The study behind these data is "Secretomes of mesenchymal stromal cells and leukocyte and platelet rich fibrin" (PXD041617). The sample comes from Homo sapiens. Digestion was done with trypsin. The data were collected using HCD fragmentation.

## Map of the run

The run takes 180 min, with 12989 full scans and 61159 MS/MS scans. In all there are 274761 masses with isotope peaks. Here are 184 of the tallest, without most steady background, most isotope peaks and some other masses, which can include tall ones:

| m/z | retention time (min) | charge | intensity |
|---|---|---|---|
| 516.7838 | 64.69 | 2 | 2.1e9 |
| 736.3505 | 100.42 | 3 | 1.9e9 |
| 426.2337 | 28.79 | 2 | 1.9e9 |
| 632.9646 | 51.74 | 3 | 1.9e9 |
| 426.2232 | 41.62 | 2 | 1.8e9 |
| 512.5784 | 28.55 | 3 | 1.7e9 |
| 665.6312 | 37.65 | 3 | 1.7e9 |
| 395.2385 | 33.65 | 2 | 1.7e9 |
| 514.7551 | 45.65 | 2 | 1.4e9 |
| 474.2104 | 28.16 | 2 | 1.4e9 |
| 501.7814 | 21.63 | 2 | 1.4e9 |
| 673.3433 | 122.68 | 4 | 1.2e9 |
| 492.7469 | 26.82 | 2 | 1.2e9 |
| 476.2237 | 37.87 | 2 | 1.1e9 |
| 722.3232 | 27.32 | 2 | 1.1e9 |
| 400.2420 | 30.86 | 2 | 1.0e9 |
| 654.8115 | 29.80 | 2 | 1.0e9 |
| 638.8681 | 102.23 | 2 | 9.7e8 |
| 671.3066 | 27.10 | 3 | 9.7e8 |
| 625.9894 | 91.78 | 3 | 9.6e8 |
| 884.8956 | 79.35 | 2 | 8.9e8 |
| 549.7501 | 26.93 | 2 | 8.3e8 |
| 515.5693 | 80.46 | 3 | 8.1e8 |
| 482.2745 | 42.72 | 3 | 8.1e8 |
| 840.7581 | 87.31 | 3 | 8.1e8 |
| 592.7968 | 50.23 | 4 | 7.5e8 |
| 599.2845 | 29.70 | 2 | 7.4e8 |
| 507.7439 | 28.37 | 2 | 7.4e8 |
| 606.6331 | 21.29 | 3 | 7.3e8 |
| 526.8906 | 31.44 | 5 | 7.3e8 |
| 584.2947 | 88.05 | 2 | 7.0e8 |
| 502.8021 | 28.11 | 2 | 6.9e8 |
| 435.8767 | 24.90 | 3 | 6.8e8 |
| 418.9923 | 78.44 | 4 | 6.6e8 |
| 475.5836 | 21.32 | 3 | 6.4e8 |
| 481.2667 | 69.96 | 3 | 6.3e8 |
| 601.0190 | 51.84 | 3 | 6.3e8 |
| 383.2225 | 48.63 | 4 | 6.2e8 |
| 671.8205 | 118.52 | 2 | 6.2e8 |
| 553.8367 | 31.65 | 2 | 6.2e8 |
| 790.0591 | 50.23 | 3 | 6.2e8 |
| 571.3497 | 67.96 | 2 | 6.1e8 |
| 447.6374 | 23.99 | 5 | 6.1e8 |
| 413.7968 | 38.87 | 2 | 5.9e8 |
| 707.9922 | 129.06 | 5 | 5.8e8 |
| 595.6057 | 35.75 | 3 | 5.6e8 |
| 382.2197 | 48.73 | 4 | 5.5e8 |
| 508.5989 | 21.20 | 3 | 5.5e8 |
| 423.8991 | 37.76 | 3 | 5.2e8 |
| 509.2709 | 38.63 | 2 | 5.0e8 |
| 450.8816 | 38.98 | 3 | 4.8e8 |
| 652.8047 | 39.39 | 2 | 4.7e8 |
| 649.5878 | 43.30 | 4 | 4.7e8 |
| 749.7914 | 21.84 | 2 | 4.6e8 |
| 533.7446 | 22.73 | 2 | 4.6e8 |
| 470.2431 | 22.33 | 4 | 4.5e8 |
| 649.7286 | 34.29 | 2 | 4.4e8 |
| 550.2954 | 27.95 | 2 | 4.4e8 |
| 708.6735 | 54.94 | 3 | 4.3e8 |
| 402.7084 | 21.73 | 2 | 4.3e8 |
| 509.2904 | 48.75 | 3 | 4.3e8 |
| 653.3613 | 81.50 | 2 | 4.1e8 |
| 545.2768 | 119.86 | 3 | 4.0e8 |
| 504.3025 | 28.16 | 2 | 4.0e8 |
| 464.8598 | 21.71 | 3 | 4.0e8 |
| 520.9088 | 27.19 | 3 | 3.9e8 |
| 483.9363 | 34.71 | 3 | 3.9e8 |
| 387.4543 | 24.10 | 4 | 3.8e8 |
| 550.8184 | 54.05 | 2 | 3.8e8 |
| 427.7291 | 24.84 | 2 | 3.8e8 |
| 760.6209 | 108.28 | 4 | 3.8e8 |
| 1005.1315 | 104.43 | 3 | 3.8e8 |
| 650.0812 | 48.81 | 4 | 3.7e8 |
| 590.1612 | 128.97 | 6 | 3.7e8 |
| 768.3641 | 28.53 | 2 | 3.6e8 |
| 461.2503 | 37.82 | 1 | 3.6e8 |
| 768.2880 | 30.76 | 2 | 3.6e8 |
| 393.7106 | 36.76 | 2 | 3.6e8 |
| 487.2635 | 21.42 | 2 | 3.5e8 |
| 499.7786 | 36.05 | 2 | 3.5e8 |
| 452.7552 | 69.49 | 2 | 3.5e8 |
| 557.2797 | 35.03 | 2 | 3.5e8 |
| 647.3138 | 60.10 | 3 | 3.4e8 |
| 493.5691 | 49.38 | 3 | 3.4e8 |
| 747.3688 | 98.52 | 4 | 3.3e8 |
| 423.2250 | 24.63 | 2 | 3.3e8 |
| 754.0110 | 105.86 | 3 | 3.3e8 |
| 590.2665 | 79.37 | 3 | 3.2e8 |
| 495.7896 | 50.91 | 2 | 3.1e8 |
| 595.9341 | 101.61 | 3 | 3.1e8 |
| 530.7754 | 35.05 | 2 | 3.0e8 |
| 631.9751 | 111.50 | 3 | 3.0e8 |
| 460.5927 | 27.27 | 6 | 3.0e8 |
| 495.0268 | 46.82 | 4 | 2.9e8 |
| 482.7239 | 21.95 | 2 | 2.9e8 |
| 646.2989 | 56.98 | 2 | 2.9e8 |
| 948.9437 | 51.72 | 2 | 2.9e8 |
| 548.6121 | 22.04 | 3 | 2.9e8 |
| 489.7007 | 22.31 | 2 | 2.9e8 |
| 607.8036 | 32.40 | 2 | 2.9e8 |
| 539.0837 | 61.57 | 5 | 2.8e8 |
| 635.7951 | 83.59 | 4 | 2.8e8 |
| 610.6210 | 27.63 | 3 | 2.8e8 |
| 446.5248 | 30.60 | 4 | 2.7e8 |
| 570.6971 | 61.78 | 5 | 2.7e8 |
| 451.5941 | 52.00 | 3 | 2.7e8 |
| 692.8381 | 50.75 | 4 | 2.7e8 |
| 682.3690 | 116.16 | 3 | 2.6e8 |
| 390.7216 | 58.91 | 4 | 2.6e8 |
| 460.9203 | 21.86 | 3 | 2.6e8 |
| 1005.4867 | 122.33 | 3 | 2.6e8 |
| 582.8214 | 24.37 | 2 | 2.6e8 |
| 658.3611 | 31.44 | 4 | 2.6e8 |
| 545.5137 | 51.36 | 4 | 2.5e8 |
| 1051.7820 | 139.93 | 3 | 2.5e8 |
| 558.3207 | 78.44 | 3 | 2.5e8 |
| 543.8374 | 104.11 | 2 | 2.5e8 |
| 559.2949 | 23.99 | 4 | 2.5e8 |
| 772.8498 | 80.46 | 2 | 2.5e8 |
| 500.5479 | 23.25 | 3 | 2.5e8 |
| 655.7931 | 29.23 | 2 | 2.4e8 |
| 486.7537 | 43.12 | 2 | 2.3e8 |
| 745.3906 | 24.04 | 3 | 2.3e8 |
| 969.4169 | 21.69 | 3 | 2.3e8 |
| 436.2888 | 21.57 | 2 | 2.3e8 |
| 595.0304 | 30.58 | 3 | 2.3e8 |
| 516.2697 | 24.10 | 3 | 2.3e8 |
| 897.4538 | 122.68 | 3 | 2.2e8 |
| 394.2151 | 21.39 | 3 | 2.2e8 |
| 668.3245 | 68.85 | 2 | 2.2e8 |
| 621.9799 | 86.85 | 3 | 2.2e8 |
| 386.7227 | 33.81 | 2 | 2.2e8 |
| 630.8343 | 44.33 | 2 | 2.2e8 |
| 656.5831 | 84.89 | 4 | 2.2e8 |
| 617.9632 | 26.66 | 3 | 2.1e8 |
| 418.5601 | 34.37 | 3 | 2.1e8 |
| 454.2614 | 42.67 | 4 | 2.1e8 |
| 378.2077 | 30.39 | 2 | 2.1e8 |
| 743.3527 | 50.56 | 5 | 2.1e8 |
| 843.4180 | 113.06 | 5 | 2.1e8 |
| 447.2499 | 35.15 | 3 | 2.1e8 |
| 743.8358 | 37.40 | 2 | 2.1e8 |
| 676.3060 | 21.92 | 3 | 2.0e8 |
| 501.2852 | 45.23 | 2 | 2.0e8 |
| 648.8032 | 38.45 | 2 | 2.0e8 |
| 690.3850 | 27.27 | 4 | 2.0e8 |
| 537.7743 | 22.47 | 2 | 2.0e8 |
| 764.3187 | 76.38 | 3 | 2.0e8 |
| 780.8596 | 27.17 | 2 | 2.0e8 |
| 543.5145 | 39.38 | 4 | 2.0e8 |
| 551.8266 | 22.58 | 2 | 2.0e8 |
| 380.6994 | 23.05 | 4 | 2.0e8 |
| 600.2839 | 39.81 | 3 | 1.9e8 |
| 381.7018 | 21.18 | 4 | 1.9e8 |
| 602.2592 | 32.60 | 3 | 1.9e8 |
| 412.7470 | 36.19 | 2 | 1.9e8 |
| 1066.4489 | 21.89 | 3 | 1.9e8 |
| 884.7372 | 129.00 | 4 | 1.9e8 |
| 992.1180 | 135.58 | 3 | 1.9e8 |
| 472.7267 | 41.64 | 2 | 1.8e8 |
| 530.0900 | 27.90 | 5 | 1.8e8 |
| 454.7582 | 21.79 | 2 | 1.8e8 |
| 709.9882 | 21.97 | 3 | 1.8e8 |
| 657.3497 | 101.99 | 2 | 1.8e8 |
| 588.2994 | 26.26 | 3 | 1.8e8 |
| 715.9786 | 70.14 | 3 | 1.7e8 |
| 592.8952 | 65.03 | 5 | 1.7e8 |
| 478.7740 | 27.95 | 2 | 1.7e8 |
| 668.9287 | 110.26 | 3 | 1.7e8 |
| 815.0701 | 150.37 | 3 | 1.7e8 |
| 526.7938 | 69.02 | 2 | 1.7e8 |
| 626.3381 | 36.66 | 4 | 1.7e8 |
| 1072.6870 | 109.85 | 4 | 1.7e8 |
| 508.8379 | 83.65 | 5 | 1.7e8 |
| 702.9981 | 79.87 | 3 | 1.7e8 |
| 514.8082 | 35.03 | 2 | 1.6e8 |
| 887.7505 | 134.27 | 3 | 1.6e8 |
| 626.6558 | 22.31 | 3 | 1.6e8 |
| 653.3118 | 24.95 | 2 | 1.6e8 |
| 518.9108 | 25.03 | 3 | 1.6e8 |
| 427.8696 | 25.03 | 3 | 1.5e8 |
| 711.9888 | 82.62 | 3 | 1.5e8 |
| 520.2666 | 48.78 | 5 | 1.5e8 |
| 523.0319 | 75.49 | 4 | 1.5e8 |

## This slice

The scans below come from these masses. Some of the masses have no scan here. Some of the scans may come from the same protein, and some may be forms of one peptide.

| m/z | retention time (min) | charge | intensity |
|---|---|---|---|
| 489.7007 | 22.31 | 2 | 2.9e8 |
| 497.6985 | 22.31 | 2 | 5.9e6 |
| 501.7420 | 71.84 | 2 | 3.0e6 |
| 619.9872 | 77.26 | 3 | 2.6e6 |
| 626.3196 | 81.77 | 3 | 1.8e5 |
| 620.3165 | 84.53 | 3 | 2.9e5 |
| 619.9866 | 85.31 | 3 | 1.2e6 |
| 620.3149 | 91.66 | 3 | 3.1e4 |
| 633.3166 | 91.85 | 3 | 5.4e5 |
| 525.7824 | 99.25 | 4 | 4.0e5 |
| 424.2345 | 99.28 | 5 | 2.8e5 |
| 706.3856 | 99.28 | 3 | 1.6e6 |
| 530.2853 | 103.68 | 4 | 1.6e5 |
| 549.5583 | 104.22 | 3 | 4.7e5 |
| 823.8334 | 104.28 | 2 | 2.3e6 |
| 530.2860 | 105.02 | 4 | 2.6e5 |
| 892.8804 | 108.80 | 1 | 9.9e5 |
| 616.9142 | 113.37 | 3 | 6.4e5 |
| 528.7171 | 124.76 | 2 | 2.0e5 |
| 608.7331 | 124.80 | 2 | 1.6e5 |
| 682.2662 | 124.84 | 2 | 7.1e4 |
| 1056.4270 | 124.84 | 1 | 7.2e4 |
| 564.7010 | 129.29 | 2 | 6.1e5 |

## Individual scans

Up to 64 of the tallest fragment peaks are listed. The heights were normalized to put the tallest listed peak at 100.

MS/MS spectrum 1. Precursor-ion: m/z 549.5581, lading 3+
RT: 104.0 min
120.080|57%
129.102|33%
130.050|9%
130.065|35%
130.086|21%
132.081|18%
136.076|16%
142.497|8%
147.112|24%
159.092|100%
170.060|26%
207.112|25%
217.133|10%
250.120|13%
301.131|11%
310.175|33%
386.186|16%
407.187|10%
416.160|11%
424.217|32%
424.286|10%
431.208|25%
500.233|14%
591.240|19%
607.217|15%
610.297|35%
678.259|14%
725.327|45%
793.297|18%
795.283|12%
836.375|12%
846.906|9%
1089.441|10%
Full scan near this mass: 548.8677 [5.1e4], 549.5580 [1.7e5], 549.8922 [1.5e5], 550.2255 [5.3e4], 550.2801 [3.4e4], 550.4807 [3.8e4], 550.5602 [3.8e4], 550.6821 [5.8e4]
Marked peaks:
  147.11 y1 +K
  310.18 y2 +Y
  424.22 y3 +N
  610.30 y4 +W
  725.33 y5 +D
  431.21 b3 +WPF
  591.24 b4 +C(cam)
  793.30 b6 +SD
  129.10 y1-H2O
  130.09 y1-NH3
  407.19 y3-NH3
  301.13 internal WN
  607.22 internal PFC(cam)SD
  120.08 immonium F
  136.08 immonium Y
  159.09 immonium W
Peptide call: WPFC(cam)SDEDWNYK, confident, 99%
From: Fibrinogen alpha chain (FGA, P02671)

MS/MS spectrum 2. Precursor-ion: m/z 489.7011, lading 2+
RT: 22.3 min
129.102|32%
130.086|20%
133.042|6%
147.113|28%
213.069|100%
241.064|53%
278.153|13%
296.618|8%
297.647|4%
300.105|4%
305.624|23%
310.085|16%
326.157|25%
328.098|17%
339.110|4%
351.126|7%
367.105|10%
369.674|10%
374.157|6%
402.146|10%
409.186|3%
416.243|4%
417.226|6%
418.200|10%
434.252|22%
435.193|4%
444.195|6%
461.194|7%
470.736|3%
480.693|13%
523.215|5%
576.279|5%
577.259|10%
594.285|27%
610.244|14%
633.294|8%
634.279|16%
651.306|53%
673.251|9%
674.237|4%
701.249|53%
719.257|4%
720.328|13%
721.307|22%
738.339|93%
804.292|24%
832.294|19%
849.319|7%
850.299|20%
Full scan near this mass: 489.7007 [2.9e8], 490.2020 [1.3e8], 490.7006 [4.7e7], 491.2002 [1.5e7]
Marked peaks:
  147.11 y1 +K
  278.15 y2 +M
  434.25 y3 +R
  594.29 y4 +C(cam)
  297.65 y4++
  651.31 y5 +G
  326.16 y5++
  738.34 y6 +S
  369.67 y6++
  418.20 y7++ +P
  241.06 b2 +C(pyrocam)P
  328.10 b3 +S
  701.25 b6 +GC(cam)R
  351.13 b6++
  832.29 b7 +M
  129.10 y1-H2O
  130.09 y1-NH3
  416.24 y3-H2O
  417.23 y3-NH3
  576.28 y4-H2O
  577.26 y4-NH3
  634.28 y5-NH3
  720.33 y6-H2O
  721.31 y6-NH3
  310.09 b3-H2O
  367.11 b4-H2O
  213.07 a2
  300.11 a3
  673.25 a6
  804.29 a7
  480.69 precursor-H2O++
  402.15 internal PSGC(cam)
  461.19 internal SGC(cam)R
  133.04 immonium C(cam)
Peptide call: C(pyrocam)PSGC(cam)RMK, probable, 90%
From: Fibrinogen alpha chain (FGA, P02671)

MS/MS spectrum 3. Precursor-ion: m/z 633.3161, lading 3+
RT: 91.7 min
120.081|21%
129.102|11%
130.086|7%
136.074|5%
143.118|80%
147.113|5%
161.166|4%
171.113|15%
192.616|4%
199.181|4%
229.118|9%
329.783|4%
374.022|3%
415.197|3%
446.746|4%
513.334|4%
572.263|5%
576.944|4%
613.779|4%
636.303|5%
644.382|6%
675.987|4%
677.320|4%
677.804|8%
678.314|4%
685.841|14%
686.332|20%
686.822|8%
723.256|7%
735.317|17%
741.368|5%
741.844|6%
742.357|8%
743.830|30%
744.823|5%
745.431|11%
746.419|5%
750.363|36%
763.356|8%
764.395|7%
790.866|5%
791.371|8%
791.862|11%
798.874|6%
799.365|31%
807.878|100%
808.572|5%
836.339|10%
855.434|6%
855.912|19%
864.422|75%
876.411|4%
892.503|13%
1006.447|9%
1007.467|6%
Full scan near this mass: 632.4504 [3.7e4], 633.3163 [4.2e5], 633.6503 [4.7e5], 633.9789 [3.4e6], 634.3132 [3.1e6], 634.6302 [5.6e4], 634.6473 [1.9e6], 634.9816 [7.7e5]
Marked peaks:
  147.11 y1 +K
  644.38 y5
  745.43 y6 +T
  892.50 y7 +F
  446.75 y7++
  636.30 y10++ +NQD(na)
  685.84 y11++ +V
  750.36 y12++ +E
  807.88 y13++ +D
  864.42 y14++ +I
  171.11 b2 +GL
  741.37 b7
  1006.45 b9 +QD(na)
  876.41 b15++
  129.10 y1-H2O
  130.09 y1-NH3
  677.32 y11-NH3++
  741.84 y12-NH3++
  798.87 y13-H2O++
  799.37 y13-NH3++
  855.91 y14-NH3++
  143.12 a2
  229.12 internal ID
  120.08 immonium F
Peptide call: GLIDEVNQDFTNRINK plus a sodium ion in place of a proton (+21.982 Da), site not determined, probable, 90%
From: Fibrinogen alpha chain (FGA, P02671)

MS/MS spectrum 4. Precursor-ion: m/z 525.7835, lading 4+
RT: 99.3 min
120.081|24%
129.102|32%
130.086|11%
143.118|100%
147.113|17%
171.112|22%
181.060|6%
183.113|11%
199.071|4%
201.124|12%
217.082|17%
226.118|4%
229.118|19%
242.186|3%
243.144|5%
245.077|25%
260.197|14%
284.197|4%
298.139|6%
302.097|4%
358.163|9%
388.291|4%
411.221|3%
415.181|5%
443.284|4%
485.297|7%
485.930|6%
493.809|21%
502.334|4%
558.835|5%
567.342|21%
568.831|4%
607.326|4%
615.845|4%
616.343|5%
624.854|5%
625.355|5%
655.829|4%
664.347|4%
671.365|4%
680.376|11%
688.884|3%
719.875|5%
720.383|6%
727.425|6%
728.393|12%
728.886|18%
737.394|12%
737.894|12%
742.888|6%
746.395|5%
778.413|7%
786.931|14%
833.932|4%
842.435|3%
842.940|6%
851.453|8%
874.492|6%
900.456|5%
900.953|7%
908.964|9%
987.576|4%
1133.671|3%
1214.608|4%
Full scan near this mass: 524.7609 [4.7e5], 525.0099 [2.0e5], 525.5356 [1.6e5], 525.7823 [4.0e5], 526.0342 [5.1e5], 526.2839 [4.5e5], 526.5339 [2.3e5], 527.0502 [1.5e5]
Marked peaks:
  147.11 y1 +K
  260.20 y2 +L
  388.29 y3 +K
  502.33 y4 +N
  443.28 y7++ +NRI
  493.81 y8++ +T
  1133.67 y9 +F
  567.34 y9++
  624.85 y10++ +D
  688.88 y11++ +Q
  737.39 y12++ +N(-nh3)
  786.93 y13++ +V
  851.45 y14++ +E
  908.96 y15++ +D
  171.11 b2 +GL
  284.20 b3 +I
  129.10 y1-H2O
  130.09 y1-NH3
  242.19 y2-H2O
  485.30 y8-NH3++
  558.84 y9-NH3++
  615.85 y10-H2O++
  616.34 y10-NH3++
  680.38 y11-NH3++
  728.39 y12-H2O++
  728.89 y12-NH3++
  778.41 y13-NH3++
  842.94 y14-NH3++
  900.46 y15-NH3++
  143.12 a2
  201.12 internal ID-CO
  217.08 internal DE-CO
  229.12 internal ID
  243.14 internal NK
  245.08 internal DE
  358.16 internal IDE
  120.08 immonium F
  625.36 y10++ isotope
  737.89 y12++ isotope
  900.95 y15-NH3++ isotope
Peptide call: GLIDEVN(-nh3)QDFTNRINKLK, possible, 45% / GLIDEVNQ(-nh3)DFTNRINKLK, unlikely, 30%
From: Fibrinogen alpha chain (FGA, P02671), if the peptide is right

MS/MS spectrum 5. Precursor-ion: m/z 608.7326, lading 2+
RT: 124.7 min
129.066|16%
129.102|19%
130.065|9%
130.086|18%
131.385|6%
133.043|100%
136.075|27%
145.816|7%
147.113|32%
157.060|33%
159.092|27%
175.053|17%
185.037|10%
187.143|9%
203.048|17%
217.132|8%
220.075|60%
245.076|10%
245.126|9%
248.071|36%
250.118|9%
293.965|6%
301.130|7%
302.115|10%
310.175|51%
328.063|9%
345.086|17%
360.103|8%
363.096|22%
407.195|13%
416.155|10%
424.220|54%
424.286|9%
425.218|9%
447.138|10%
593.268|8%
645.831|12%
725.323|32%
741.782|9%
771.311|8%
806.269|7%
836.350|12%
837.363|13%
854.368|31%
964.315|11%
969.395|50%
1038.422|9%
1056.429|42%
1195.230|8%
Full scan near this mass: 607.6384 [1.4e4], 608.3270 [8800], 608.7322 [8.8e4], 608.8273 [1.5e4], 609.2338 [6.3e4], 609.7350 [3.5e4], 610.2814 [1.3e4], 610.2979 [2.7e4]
Compared with scan 1, this peptide measures about 430.20 Da lighter. Recurring here: scan 1's y1, y2, y3 and y5. Shifted by that mass: that scan's b6 to 363.10 (b3 here).
Marked peaks:
  147.11 y1 +K
  310.18 y2 +Y
  424.22 y3 +N
  725.32 y5 +DW
  854.37 y6 +E
  969.40 y7 +D
  1056.43 y8 +S
  248.07 b2 +C(cam)S
  363.10 b3 +D
  129.10 y1-H2O
  130.09 y1-NH3
  407.20 y3-NH3
  593.27 y4-NH3
  836.35 y6-H2O
  1038.42 y8-H2O
  345.09 b3-H2O
  133.04 a1
  220.08 a2
  245.08 internal DE
  301.13 internal WN
  302.12 internal DW
  360.10 internal DED
  416.16 internal DWN
  447.14 internal SDED
  136.08 immonium Y
  159.09 immonium W
Peptide call: C(cam)SDEDWNYK, confident, 99%
From: Fibrinogen alpha chain (FGA, P02671)

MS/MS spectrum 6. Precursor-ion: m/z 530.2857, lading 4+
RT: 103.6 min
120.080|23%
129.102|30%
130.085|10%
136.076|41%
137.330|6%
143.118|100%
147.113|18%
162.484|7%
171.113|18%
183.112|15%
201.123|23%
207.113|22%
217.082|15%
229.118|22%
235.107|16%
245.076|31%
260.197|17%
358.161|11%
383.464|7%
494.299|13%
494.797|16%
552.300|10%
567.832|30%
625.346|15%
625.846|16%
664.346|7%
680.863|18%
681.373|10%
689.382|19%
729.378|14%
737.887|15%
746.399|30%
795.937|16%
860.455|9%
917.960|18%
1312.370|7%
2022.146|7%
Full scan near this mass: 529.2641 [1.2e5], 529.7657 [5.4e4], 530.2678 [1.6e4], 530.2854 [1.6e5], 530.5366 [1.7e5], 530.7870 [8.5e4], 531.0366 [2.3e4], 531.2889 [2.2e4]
Marked peaks:
  147.11 y1 +K
  260.20 y2 +L
  494.30 y8++
  567.83 y9++ +F
  625.35 y10++ +D
  689.38 y11++ +Q
  746.40 y12++ +N
  795.94 y13++ +V
  860.46 y14++ +E
  917.96 y15++ +D
  171.11 b2 +GL
  129.10 y1-H2O
  130.09 y1-NH3
  680.86 y11-NH3++
  737.89 y12-NH3++
  143.12 a2
  201.12 internal ID-CO
  217.08 internal DE-CO
  229.12 internal ID
  245.08 internal DE
  358.16 internal IDE
  120.08 immonium F
  494.80 y8++ isotope
  625.85 y10++ isotope
Peptide call: GLIDEVNQDFTNRIN(deam)KLK, possible, 50% / GLIDEVNQDFTN(deam)RINKLK, possible, 45%
From: Fibrinogen alpha chain (FGA, P02671)

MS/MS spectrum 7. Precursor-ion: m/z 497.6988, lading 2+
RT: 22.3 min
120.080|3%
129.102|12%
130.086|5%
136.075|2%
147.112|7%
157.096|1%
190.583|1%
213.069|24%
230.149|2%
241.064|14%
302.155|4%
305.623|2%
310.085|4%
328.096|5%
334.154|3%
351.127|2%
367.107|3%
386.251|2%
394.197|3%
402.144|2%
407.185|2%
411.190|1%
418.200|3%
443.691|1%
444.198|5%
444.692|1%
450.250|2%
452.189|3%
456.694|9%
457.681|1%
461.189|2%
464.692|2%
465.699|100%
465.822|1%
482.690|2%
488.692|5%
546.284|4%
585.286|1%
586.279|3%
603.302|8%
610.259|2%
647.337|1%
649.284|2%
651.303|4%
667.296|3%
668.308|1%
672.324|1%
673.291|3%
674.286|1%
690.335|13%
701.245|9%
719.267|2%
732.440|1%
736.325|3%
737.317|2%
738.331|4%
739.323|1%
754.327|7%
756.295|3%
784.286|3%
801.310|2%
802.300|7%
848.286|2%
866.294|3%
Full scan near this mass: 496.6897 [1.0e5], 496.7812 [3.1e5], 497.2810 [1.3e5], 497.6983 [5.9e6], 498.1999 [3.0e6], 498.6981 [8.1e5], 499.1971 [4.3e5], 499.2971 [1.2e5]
Against scan 2, this peptide measures about 16.00 Da heavier. The peaks in common include that scan's b2, b3, b6, b6++ and y1. Shifted by that mass, divided by the ion's charge: that scan's b7 to 848.29, y3 to 450.25, y5 to 667.30, y5++ to 334.15, y6 to 754.33.
Marked peaks:
  147.11 y1 +K
  450.25 y3 +RM(ox)
  667.30 y5 +GC(cam)
  334.15 y5++
  754.33 y6 +S
  241.06 b2 +C(pyrocam)P
  328.10 b3 +S
  701.25 b6 +GC(cam)R
  351.13 b6++
  848.29 b7 +M(ox)
  129.10 y1-H2O
  130.09 y1-NH3
  230.15 y2-CH4SO
  386.25 y3-CH4SO
  546.28 y4-CH4SO
  603.30 y5-CH4SO
  302.16 y5-CH4SO++
  690.34 y6-CH4SO
  736.33 y6-H2O
  737.32 y6-NH3
  310.09 b3-H2O
  367.11 b4-H2O
  784.29 b7-CH4SO
  213.07 a2
  465.70 precursor-CH4SO++
  488.69 precursor-H2O++
  402.14 internal PSGC(cam)
  461.19 internal SGC(cam)R
Peptide call: C(pyrocam)PSGC(cam)RM(ox)K, possible, 60%
From: Fibrinogen alpha chain (FGA, P02671), if the peptide is right

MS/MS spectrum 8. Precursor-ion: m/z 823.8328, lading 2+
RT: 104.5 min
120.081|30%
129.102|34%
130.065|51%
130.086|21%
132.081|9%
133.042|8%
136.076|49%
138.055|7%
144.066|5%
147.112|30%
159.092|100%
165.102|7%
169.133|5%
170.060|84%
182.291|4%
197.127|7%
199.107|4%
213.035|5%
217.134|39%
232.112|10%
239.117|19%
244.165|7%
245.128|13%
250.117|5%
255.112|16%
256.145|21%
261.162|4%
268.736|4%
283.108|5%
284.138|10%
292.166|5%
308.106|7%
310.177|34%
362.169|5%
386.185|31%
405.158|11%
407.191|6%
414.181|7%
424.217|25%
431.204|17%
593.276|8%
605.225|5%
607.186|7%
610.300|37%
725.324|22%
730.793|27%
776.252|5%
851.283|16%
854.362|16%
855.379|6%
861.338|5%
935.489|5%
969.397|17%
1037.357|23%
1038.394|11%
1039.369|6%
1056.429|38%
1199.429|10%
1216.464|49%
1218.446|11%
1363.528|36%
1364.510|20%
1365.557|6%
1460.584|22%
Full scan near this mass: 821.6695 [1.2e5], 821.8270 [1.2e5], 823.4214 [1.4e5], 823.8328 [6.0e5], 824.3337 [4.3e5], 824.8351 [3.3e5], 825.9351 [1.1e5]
Same neutral mass as scan 1, at another charge. Recurring here: scan 1's b3, y1, y2, y3, y4 and y5.
Marked peaks:
  147.11 y1 +K
  310.18 y2 +Y
  424.22 y3 +N
  610.30 y4 +W
  725.32 y5 +D
  854.36 y6 +E
  969.40 y7 +D
  1056.43 y8 +S
  1216.46 y9 +C(cam)
  1363.53 y10 +F
  1460.58 y11 +P
  730.79 y11++
  284.14 b2 +WP
  431.20 b3 +F
  1037.36 b8
  129.10 y1-H2O
  130.09 y1-NH3
  292.17 y2-H2O
  407.19 y3-NH3
  593.28 y4-NH3
  1199.43 y9-NH3
  256.15 a2
  217.13 internal PF-CO
  245.13 internal PF
  308.11 internal FC(cam)
  405.16 internal PFC(cam)
  120.08 immonium F
  133.04 immonium C(cam)
  136.08 immonium Y
  159.09 immonium W
Peptide call: WPFC(cam)SDEDWNYK, confident, 99%
From: Fibrinogen alpha chain (FGA, P02671)

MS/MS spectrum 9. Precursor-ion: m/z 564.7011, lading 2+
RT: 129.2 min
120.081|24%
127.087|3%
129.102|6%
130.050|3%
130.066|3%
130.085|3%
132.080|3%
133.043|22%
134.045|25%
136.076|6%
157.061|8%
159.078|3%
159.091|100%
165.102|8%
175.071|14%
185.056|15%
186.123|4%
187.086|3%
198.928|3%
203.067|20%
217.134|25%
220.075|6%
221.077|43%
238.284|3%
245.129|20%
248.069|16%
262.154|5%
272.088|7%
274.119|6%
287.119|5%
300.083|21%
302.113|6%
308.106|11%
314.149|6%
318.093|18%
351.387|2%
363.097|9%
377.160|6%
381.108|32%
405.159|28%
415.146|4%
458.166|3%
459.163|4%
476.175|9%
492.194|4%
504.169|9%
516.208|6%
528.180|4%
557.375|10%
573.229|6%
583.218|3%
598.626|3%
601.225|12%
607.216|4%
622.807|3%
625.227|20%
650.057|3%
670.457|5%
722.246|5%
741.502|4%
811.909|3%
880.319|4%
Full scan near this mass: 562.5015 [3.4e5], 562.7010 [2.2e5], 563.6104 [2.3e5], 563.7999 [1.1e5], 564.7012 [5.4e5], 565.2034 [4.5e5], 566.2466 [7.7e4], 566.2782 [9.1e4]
Marked peaks:
  134.05 y1 +D
  221.08 y2 +S
  381.11 y3 +C(cam)
  528.18 y4 +F
  625.23 y5 +P
  203.07 b2 +DS
  318.09 b3 +D
  504.17 b4 +W
  601.23 b5 +P
  363.10 y3-H2O
  607.22 y5-H2O
  185.06 b2-H2O
  300.08 b3-H2O
  583.22 b5-H2O
  175.07 a2
  476.18 a4
  573.23 a5
  217.13 internal PF-CO
  220.08 internal C(cam)S-CO
  245.13 internal PF
  248.07 internal C(cam)S
  274.12 internal DW-CO
  302.11 internal DW
  308.11 internal FC(cam)
  405.16 internal PFC(cam)
  492.19 internal PFC(cam)S
  120.08 immonium F
  133.04 immonium C(cam)
  159.09 immonium W
Peptide call: DSDWPFC(cam)SD, confident, 99%
From: Fibrinogen alpha chain (FGA, P02671)

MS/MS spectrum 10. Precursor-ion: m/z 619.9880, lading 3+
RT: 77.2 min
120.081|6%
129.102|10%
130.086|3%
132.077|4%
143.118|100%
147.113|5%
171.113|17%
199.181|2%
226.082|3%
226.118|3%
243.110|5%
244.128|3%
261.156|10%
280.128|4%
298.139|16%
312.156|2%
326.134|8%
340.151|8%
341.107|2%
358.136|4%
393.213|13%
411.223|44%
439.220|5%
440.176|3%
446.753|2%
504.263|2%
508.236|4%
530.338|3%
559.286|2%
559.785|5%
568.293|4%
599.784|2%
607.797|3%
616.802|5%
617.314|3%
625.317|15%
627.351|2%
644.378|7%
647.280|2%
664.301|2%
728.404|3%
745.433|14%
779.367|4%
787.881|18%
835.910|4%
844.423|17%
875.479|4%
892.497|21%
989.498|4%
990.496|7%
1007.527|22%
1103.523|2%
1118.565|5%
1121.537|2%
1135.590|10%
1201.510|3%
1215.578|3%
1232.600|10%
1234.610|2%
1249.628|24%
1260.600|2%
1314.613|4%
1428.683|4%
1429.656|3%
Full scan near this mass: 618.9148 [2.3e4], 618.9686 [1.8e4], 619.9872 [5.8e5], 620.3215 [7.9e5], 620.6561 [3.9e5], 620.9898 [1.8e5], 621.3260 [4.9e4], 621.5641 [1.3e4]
Compared with scan 3, the neutral mass is about 39.98 Da lighter. Recurring here: that scan's b2, y1, y5, y6, y7 and y7++. Moved by the same mass, divided by the ion's charge: scan 3's y13++ to 787.88, y14++ to 844.42.
Marked peaks:
  147.11 y1 +K
  261.16 y2 +N
  530.34 y4 +RI
  644.38 y5 +N
  745.43 y6 +T
  892.50 y7 +F
  446.75 y7++
  1007.53 y8 +D
  504.26 y8++
  1135.59 y9 +Q
  568.29 y9++
  1249.63 y10 +N
  625.32 y10++
  787.88 y13++ +D(-h2o)EV
  844.42 y14++ +I
  171.11 b2 +GL
  129.10 y1-H2O
  130.09 y1-NH3
  244.13 y2-NH3
  627.35 y5-NH3
  728.40 y6-NH3
  875.48 y7-NH3
  990.50 y8-NH3
  1118.57 y9-NH3
  559.29 y9-H2O++
  559.79 y9-NH3++
  1232.60 y10-NH3
  616.80 y10-NH3++
  779.37 y13-NH3++
  835.91 y14-NH3++
  143.12 a2
  243.11 internal NQ
  326.13 internal D(-h2o)EV
  340.15 internal ID(-h2o)E
  358.14 internal NQD
  439.22 internal ID(-h2o)EV
  440.18 internal D(-h2o)EVN
  120.08 immonium F
Peptide call: GLID(-h2o)EVNQDFTNRINK, possible, 55% / GLIDE(-h2o)VNQDFTNRINK, unlikely, 30%
From: Fibrinogen alpha chain (FGA, P02671)

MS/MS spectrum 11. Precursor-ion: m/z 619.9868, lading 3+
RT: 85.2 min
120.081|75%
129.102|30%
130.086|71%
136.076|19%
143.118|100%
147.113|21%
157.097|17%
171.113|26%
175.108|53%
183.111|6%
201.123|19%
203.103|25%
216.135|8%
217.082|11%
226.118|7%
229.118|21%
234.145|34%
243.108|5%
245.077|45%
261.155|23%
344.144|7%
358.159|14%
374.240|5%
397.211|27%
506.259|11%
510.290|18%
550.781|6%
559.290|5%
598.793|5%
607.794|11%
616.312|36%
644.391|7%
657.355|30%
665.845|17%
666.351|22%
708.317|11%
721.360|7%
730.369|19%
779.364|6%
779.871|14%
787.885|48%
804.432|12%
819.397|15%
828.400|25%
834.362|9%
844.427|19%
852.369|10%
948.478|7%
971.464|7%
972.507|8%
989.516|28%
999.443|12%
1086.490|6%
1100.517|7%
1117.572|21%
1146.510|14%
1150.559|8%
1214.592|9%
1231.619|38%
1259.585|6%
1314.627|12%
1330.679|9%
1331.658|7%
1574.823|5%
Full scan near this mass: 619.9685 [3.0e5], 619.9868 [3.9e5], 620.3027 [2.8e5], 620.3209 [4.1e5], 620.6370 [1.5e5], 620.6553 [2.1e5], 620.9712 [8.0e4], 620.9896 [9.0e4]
Compared with scan 3, the neutral mass is about 39.99 Da lighter. Shared peaks include scan 3's b2 and y1. Shifted by that mass, divided by the ion's charge: that scan's y10++ to 616.31, y11++ to 665.85, y12++ to 730.37, y13++ to 787.89, y14++ to 844.43.
Marked peaks:
  147.11 y1 +K
  261.16 y2 +N
  374.24 y3 +I
  989.52 y8
  1117.57 y9 +Q
  559.29 y9++
  1231.62 y10 +N
  616.31 y10++
  1330.68 y11 +V
  665.85 y11++
  730.37 y12++ +E
  787.89 y13++ +D
  844.43 y14++ +I
  171.11 b2 +GL
  129.10 y1-H2O
  130.09 y1-NH3
  550.78 y9-NH3++
  607.79 y10-NH3++
  721.36 y12-H2O++
  779.36 y13-NH3++
  143.12 a2
  201.12 internal ID-CO
  217.08 internal DE-CO
  229.12 internal ID
  243.11 internal NQ
  245.08 internal DE
  344.14 internal DEV
  358.16 internal IDE
  120.08 immonium F
  666.35 y11++ isotope
Peptide call: GLIDEVNQDFT(-h2o)NRINK, possible, 50% / GLIDEVNQD(-h2o)FTNRINK, unlikely, 35%
From: Fibrinogen alpha chain (FGA, P02671)

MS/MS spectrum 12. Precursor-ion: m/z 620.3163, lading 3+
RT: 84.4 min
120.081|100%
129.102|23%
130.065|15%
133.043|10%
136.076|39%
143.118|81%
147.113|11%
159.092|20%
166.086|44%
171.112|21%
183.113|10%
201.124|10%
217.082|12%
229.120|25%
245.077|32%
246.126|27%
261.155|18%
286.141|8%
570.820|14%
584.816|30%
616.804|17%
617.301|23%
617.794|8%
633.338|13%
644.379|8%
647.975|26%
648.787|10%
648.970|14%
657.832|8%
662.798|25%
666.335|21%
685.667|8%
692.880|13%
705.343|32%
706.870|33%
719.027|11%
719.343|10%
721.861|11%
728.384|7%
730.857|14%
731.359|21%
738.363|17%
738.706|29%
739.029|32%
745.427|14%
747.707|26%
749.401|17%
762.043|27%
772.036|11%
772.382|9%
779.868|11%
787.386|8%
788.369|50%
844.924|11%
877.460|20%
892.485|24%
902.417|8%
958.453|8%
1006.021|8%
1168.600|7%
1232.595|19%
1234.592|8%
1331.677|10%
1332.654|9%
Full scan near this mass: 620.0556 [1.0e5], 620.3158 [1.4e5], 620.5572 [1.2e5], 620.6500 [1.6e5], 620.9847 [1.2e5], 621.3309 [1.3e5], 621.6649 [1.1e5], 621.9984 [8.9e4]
Marked peaks:
  147.11 y1 +K
  261.16 y2 +N
  644.38 y5 +NRI
  745.43 y6 +T
  892.49 y7 +F
  1232.60 y10 +N(-nh3)QD
  616.80 y10++
  1331.68 y11 +V
  666.34 y11++
  730.86 y12++ +E
  788.37 y13++ +D
  844.92 y14++ +I
  171.11 b2 +GL
  129.10 y1-H2O
  657.83 y11-NH3++
  721.86 y12-H2O++
  779.87 y13-NH3++
  143.12 a2
  120.08 immonium F
  617.30 y10++ isotope
  731.36 y12++ isotope
Peptide call: GLIDEVN(-nh3)QDFTNRINK, possible, 45% / GLIDEVNQ(-nh3)DFTNRINK, unlikely, 25%
From: Fibrinogen alpha chain (FGA, P02671), if the peptide is right

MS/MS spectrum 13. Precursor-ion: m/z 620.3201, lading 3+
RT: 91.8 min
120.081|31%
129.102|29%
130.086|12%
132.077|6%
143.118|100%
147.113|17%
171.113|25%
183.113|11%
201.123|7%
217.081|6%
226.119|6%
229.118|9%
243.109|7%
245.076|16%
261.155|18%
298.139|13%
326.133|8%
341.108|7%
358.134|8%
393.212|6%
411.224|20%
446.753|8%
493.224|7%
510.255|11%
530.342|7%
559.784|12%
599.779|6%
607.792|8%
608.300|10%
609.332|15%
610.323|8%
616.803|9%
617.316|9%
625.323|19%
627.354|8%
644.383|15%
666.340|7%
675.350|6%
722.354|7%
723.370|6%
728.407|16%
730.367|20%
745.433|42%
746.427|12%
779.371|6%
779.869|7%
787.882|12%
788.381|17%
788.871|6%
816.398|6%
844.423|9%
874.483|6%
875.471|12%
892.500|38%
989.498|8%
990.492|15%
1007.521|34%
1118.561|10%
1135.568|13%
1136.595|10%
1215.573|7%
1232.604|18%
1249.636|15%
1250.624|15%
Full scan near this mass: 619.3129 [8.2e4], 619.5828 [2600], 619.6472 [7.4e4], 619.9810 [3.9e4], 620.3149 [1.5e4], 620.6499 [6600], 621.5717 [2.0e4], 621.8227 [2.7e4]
Marked peaks: nothing assigned
Peptide call: unknown

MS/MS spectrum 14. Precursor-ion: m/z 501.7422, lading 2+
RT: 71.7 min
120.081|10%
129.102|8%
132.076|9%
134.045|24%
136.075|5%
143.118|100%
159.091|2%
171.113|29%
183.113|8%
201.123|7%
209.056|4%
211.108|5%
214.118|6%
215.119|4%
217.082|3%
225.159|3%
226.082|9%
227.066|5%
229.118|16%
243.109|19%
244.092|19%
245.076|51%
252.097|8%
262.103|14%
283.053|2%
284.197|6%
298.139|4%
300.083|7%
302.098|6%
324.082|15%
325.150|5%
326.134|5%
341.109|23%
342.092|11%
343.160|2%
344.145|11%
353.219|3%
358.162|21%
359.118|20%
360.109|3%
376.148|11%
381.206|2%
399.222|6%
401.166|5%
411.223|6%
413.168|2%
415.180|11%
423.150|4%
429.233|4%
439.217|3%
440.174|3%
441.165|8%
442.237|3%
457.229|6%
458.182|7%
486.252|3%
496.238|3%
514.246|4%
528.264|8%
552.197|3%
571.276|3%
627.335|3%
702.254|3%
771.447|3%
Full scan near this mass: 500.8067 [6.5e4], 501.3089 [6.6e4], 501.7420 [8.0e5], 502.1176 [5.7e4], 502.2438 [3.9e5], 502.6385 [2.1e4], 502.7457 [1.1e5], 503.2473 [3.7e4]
Marked peaks:
  134.05 y1 +D
  262.10 y2 +Q
  376.15 y3 +N
  171.11 b2 +GL
  284.20 b3 +I
  399.22 b4 +D
  528.26 b5 +E
  627.34 b6 +V
  244.09 y2-H2O
  245.08 y2-NH3
  359.12 y3-NH3
  702.25 y6-NH3
  143.12 a2
  201.12 internal ID-CO
  214.12 internal VN
  229.12 internal ID
  243.11 internal NQ
  325.15 internal EVN-H2O
  326.13 internal DEV-H2O
  343.16 internal EVN
  344.15 internal DEV
  358.16 internal IDE
  457.23 internal IDEV
Peptide call: GLIDEVNQD, confident, 99%
From: Fibrinogen alpha chain (FGA, P02671)

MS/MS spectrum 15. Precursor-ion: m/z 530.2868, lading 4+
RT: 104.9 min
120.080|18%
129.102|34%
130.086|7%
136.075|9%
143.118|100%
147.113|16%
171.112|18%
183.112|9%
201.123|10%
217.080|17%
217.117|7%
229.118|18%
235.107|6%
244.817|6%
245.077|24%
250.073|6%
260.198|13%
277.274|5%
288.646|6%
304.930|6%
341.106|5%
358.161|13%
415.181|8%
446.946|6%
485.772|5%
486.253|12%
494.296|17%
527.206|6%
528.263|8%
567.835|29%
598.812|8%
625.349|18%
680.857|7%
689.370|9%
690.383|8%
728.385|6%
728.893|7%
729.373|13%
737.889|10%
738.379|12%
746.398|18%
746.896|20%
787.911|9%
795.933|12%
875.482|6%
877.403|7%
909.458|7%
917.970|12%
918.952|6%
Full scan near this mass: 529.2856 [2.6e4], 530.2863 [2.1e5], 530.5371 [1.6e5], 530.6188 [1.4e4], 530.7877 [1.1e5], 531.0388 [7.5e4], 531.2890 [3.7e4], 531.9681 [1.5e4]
Marked peaks:
  147.11 y1 +K
  260.20 y2 +L
  494.30 y8++
  567.84 y9++ +F
  625.35 y10++ +D
  689.37 y11++ +Q
  746.40 y12++ +N
  795.93 y13++ +V
  917.97 y15++ +DE
  171.11 b2 +GL
  528.26 b5 +IDE
  129.10 y1-H2O
  130.09 y1-NH3
  680.86 y11-NH3++
  737.89 y12-NH3++
  909.46 y15-NH3++
  143.12 a2
  201.12 internal ID-CO
  217.08 internal DE-CO
  229.12 internal ID
  245.08 internal DE
  358.16 internal IDE
  120.08 immonium F
  746.90 y12++ isotope
Peptide call: GLIDEVNQDFTNRIN(deam)KLK, possible, 50% / GLIDEVNQDFTN(deam)RINKLK, possible, 45%
From: Fibrinogen alpha chain (FGA, P02671)

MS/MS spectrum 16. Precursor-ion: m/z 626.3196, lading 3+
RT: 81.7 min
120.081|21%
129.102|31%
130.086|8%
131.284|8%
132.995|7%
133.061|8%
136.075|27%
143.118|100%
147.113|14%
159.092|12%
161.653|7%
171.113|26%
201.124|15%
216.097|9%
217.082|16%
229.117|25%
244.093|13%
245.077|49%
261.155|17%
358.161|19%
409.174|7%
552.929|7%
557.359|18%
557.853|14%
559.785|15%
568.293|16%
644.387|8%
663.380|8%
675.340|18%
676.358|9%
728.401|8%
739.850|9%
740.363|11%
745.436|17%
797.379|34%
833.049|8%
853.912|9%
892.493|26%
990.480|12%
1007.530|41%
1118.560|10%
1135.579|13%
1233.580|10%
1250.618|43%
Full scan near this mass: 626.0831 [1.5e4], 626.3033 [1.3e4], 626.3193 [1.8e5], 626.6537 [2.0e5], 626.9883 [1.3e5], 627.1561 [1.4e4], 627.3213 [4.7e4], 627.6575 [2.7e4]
Relative to scan 3, this peptide measures about 20.99 Da lighter. The peaks in common include that scan's b2, y1, y5, y6 and y7. Shifted by that mass, divided by the ion's charge: that scan's y11++ to 675.34, y13++ to 797.38, y14++ to 853.91.
Marked peaks:
  147.11 y1 +K
  261.16 y2 +N
  644.39 y5 +NRI
  745.44 y6 +T
  892.49 y7 +F
  1007.53 y8 +D
  1135.58 y9 +Q
  568.29 y9++
  1250.62 y10 +N(deam)
  675.34 y11++ +V
  797.38 y13++ +DE
  853.91 y14++ +I
  171.11 b2 +GL
  1233.58 b11
  129.10 y1-H2O
  130.09 y1-NH3
  728.40 y6-NH3
  1118.56 y9-NH3
  559.79 y9-NH3++
  143.12 a2
  201.12 internal ID-CO
  216.10 internal TN
  217.08 internal DE-CO
  229.12 internal ID
  244.09 internal N(deam)Q
  245.08 internal DE
  358.16 internal IDE
  120.08 immonium F
Peptide call: GLIDEVN(deam)QDFTNRINK, confident, 98%
From: Fibrinogen alpha chain (FGA, P02671)

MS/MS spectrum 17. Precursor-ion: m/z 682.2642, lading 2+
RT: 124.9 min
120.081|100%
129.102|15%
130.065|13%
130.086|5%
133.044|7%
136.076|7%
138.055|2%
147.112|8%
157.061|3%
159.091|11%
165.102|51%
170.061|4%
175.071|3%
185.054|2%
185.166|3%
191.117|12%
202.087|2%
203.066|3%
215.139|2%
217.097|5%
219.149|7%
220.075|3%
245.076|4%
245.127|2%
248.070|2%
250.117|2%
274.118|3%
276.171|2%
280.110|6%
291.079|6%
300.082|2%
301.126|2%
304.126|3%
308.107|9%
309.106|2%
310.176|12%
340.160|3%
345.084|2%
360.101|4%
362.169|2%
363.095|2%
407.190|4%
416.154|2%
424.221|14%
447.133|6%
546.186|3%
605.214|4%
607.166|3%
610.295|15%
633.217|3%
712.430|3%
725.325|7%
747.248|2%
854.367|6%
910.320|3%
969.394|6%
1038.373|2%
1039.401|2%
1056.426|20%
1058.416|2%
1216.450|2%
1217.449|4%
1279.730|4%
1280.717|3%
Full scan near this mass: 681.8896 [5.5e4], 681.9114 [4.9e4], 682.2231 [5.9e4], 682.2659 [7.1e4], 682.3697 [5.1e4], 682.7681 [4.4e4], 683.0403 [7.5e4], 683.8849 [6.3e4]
Against scan 5, the neutral mass is about 147.06 Da heavier. Recurring here: scan 5's y1, y2, y3, y5, y6, y7 and y8.
Marked peaks:
  147.11 y1 +K
  310.18 y2 +Y
  424.22 y3 +N
  610.30 y4 +W
  725.33 y5 +D
  854.37 y6 +E
  969.39 y7 +D
  1056.43 y8 +S
  1216.45 y9 +C(cam)
  308.11 b2 +FC(cam)
  129.10 y1-H2O
  130.09 y1-NH3
  407.19 y3-NH3
  1039.40 y8-NH3
  280.11 a2
  175.07 internal SD-CO
  185.05 internal SD-H2O
  203.07 internal SD
  220.08 internal C(cam)S-CO
  245.08 internal DE
  248.07 internal C(cam)S
  345.08 internal C(cam)SD-H2O
  360.10 internal DED
  363.10 internal C(cam)SD
  416.15 internal DWN
  447.13 internal SDED
  546.19 internal DEDW
  120.08 immonium F
  133.04 immonium C(cam)
  136.08 immonium Y
  159.09 immonium W
Peptide call: FC(cam)SDEDWNYK, confident, 99%
From: Fibrinogen alpha chain (FGA, P02671)

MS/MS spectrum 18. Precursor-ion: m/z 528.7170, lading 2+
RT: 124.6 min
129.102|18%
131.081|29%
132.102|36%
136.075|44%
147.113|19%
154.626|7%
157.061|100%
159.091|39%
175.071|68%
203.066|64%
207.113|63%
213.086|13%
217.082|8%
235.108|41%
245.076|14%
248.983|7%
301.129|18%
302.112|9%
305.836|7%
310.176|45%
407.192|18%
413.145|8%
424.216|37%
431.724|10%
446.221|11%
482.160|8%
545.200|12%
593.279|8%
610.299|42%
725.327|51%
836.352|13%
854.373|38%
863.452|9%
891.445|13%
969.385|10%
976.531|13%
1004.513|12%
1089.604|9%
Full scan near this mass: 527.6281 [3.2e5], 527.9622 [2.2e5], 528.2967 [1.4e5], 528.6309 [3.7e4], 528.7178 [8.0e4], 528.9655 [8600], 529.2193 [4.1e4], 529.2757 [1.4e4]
Against scan 5, this peptide measures about 160.03 Da lighter. The peaks in common include that scan's y1, y2, y3, y5, y6 and y7. Moved by the same mass: scan 5's b3 to 203.07 (b2 here).
Marked peaks:
  147.11 y1 +K
  310.18 y2 +Y
  424.22 y3 +N
  610.30 y4 +W
  725.33 y5 +D
  854.37 y6 +E
  969.39 y7 +D
  203.07 b2 +SD
  129.10 y1-H2O
  407.19 y3-NH3
  593.28 y4-NH3
  836.35 y6-H2O
  175.07 a2
  217.08 internal DE-CO
  245.08 internal DE
  301.13 internal WN
  302.11 internal DW
  545.20 internal EDWN
  136.08 immonium Y
  159.09 immonium W
Peptide call: SDEDWNYK, confident, 99%
From: Fibrinogen alpha chain (FGA, P02671)

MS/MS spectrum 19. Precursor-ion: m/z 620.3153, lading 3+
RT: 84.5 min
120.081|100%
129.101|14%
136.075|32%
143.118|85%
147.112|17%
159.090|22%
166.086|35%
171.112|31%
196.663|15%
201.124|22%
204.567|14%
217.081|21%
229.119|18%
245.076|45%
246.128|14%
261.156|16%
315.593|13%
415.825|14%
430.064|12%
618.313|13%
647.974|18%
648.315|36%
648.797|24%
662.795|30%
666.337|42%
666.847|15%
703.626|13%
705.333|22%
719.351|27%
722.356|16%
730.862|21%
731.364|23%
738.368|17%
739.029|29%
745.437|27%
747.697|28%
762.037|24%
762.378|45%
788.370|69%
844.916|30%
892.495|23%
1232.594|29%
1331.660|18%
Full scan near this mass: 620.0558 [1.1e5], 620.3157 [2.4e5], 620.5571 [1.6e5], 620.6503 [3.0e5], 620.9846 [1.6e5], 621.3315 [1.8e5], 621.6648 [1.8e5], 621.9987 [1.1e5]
Marked peaks:
  147.11 y1 +K
  261.16 y2 +N
  745.44 y6
  892.50 y7 +F
  1232.59 y10 +N(-nh3)QD
  1331.66 y11 +V
  666.34 y11++
  730.86 y12++ +E
  788.37 y13++ +D
  844.92 y14++ +I
  171.11 b2 +GL
  129.10 y1-H2O
  143.12 a2
  201.12 internal ID-CO
  217.08 internal DE-CO
  229.12 internal ID
  245.08 internal DE
  120.08 immonium F
  731.36 y12++ isotope
Peptide call: GLIDEVN(-nh3)QDFTNRINK, possible, 45% / GLIDEVNQ(-nh3)DFTNRINK, unlikely, 25%
From: Fibrinogen alpha chain (FGA, P02671), if the peptide is right

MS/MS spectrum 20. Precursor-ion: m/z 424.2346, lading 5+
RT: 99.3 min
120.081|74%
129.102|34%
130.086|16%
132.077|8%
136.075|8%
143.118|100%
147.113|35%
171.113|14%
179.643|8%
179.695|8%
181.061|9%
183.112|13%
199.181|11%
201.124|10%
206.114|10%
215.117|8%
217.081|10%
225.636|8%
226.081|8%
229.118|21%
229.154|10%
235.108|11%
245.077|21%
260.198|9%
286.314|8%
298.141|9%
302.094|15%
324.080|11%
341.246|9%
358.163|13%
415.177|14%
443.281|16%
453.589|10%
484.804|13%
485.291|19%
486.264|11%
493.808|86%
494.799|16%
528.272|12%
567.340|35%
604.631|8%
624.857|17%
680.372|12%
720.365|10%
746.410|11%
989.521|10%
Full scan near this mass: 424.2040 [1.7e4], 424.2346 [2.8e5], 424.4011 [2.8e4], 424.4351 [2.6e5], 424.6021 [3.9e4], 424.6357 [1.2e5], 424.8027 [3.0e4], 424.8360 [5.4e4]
Marked peaks:
  147.11 y1 +K
  260.20 y2 +L
  443.28 y7++
  493.81 y8++ +T
  567.34 y9++ +F
  624.86 y10++ +D
  171.11 b2 +GL
  528.27 b5 +IDE
  129.10 y1-H2O
  130.09 y1-NH3
  484.80 y8-H2O++
  485.29 y8-NH3++
  680.37 y11-NH3++
  143.12 a2
  201.12 internal ID-CO
  217.08 internal DE-CO
  229.12 internal ID
  245.08 internal DE
  358.16 internal IDE
  120.08 immonium F
Peptide call: GLIDEVNQDFTNRINKLK, probable, 90%
From: Fibrinogen alpha chain (FGA, P02671)

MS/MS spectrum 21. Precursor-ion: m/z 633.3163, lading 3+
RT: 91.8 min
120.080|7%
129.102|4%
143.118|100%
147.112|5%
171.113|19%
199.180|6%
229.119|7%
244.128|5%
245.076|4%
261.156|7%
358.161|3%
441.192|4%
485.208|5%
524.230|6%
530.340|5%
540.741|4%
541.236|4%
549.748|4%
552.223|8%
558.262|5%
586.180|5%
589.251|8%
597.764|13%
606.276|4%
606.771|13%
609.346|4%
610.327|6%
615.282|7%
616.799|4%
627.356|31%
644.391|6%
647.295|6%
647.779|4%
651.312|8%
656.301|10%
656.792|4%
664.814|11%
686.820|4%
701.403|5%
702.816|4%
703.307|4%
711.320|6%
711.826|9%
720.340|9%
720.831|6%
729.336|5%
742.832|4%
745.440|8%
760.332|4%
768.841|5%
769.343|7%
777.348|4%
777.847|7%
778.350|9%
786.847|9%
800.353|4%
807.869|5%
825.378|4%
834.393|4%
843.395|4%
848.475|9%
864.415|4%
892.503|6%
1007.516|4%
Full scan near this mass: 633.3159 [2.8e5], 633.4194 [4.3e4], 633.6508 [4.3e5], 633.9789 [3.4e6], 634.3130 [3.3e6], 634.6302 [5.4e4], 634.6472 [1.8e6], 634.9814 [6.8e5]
The same precursor as scan 3 and at about the same time. A modification may sit on another residue here, which would move the fragments between the two sites. Shared peaks include that scan's b2, y1, y5, y6, y7, y13++ and y14++.
Marked peaks:
  147.11 y1 +K
  261.16 y2 +N
  530.34 y4 +RI
  644.39 y5 +N
  745.44 y6 +T
  892.50 y7 +F
  1007.52 y8 +D
  807.87 y13++
  864.42 y14++ +I
  171.11 b2 +GL
  129.10 y1-H2O
  244.13 y2-NH3
  627.36 y5-NH3
  616.80 y10-NH3++
  143.12 a2
  229.12 internal EV
  120.08 immonium F
Peptide call: GLIDEVNQDFTNRINK plus a sodium ion in place of a proton (+21.982 Da), site not determined, probable, 90%
From: Fibrinogen alpha chain (FGA, P02671)

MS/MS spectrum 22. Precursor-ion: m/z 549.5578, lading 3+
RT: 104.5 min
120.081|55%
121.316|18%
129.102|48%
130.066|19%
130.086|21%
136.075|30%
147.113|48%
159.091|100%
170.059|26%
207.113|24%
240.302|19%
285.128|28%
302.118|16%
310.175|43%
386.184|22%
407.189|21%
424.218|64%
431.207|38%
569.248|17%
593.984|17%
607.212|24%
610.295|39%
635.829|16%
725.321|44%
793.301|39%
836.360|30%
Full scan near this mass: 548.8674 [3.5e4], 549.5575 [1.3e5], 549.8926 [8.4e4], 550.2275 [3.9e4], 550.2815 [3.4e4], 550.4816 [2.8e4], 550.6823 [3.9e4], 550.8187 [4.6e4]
Same neutral mass as scan 8, at another charge and at about the same time. Shared peaks include that scan's b3, y1, y2, y3, y4 and y5.
Marked peaks:
  147.11 y1 +K
  310.18 y2 +Y
  424.22 y3 +N
  610.30 y4 +W
  725.32 y5 +D
  431.21 b3 +WPF
  793.30 b6 +C(cam)SD
  129.10 y1-H2O
  130.09 y1-NH3
  407.19 y3-NH3
  836.36 y6-H2O
  120.08 immonium F
  136.08 immonium Y
  159.09 immonium W
Peptide call: WPFC(cam)SDEDWNYK, confident, 99%
From: Fibrinogen alpha chain (FGA, P02671)

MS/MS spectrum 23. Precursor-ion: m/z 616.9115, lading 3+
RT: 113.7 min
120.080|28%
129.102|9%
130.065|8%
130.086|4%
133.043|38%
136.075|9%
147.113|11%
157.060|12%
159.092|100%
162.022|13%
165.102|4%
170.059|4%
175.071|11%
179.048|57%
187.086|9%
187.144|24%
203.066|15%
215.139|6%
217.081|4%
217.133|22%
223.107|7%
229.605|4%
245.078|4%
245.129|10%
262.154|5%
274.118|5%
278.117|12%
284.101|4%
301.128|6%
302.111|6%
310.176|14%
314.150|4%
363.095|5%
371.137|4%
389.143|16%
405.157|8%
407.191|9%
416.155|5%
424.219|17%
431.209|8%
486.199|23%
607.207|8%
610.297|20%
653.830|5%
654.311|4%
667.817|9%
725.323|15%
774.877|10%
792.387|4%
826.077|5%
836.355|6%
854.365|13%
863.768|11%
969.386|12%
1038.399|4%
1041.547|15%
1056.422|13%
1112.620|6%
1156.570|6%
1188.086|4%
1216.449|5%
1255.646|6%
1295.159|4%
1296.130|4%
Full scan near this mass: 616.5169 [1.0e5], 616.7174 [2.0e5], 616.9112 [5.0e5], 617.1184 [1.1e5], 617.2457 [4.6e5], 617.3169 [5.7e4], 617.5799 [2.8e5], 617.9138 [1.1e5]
Against scan 1, the neutral mass is about 202.06 Da heavier. Recurring here: that scan's y1, y2, y3, y4 and y5.
Marked peaks:
  147.11 y1 +K
  310.18 y2 +Y
  424.22 y3 +N
  610.30 y4 +W
  725.32 y5 +D
  854.37 y6 +E
  969.39 y7 +D
  1056.42 y8 +S
  1216.45 y9 +C(cam)
  203.07 b2 +SD
  389.14 b3 +W
  486.20 b4 +P
  129.10 y1-H2O
  130.09 y1-NH3
  407.19 y3-NH3
  836.36 y6-H2O
  1038.40 y8-H2O
  371.14 b3-H2O
  175.07 a2
  217.08 internal DE-CO
  217.13 internal PF-CO
  245.08 internal DE
  245.13 internal PF
  274.12 internal DW-CO
  301.13 internal WN
  302.11 internal DW
  363.10 internal C(cam)SD
  405.16 internal PFC(cam)
  416.16 internal DWN
  431.21 internal WPF
  120.08 immonium F
  133.04 immonium C(cam)
  136.08 immonium Y
  159.09 immonium W
Peptide call: SDWPFC(cam)SDEDWNYK, confident, 99%
From: Fibrinogen alpha chain (FGA, P02671)

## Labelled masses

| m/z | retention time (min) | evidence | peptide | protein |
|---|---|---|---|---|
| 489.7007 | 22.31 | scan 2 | C(pyrocam)PSGC(cam)RMK | FGA |
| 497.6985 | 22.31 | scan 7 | C(pyrocam)PSGC(cam)RM(ox)K (uncertain) | FGA, if the peptide is right |
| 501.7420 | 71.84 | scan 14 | GLIDEVNQD | FGA |
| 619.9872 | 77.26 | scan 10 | GLID(-h2o)EVNQDFTNRINK (site uncertain) | FGA |
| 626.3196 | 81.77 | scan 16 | GLIDEVN(deam)QDFTNRINK | FGA |
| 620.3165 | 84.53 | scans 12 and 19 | GLIDEVN(-nh3)QDFTNRINK (only a guess) | FGA, if the peptide is right |
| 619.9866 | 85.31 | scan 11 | GLIDEVNQDFT(-h2o)NRINK (site uncertain) | FGA |
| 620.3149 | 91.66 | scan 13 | no label | - |
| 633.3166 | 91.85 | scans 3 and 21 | GLIDEVNQDFTNRINK and a sodium ion in place of a proton (+21.982 Da), position not fixed by the fragments | FGA |
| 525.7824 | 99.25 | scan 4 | GLIDEVN(-nh3)QDFTNRINKLK (only a guess) | FGA, if the peptide is right |
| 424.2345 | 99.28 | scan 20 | GLIDEVNQDFTNRINKLK | FGA |
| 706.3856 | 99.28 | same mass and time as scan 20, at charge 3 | GLIDEVNQDFTNRINKLK | FGA |
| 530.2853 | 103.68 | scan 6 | GLIDEVNQDFTNRIN(deam)KLK (site uncertain) | FGA |
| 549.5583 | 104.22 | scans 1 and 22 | WPFC(cam)SDEDWNYK | FGA |
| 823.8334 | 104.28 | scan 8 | WPFC(cam)SDEDWNYK | FGA |
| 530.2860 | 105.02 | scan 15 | GLIDEVNQDFTNRIN(deam)KLK (site uncertain) | FGA |
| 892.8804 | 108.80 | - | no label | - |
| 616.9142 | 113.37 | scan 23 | SDWPFC(cam)SDEDWNYK | FGA |
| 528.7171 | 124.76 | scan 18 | SDEDWNYK | FGA |
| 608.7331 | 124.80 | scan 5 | C(cam)SDEDWNYK | FGA |
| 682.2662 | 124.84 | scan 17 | FC(cam)SDEDWNYK | FGA |
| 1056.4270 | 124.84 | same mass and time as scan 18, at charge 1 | SDEDWNYK | FGA |
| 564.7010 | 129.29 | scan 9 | DSDWPFC(cam)SD | FGA |

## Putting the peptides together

- Scans 1, 2, 3, 5, 6, 8, 9, 10, 11, 14, 15, 16, 17, 18, 20, 21, 22 and 23: 10 peptides of Fibrinogen alpha chain (FGA, P02671). These scans cover residues 49-89 of its 866 residues. Scans 4, 7, 12 and 19 may belong here too.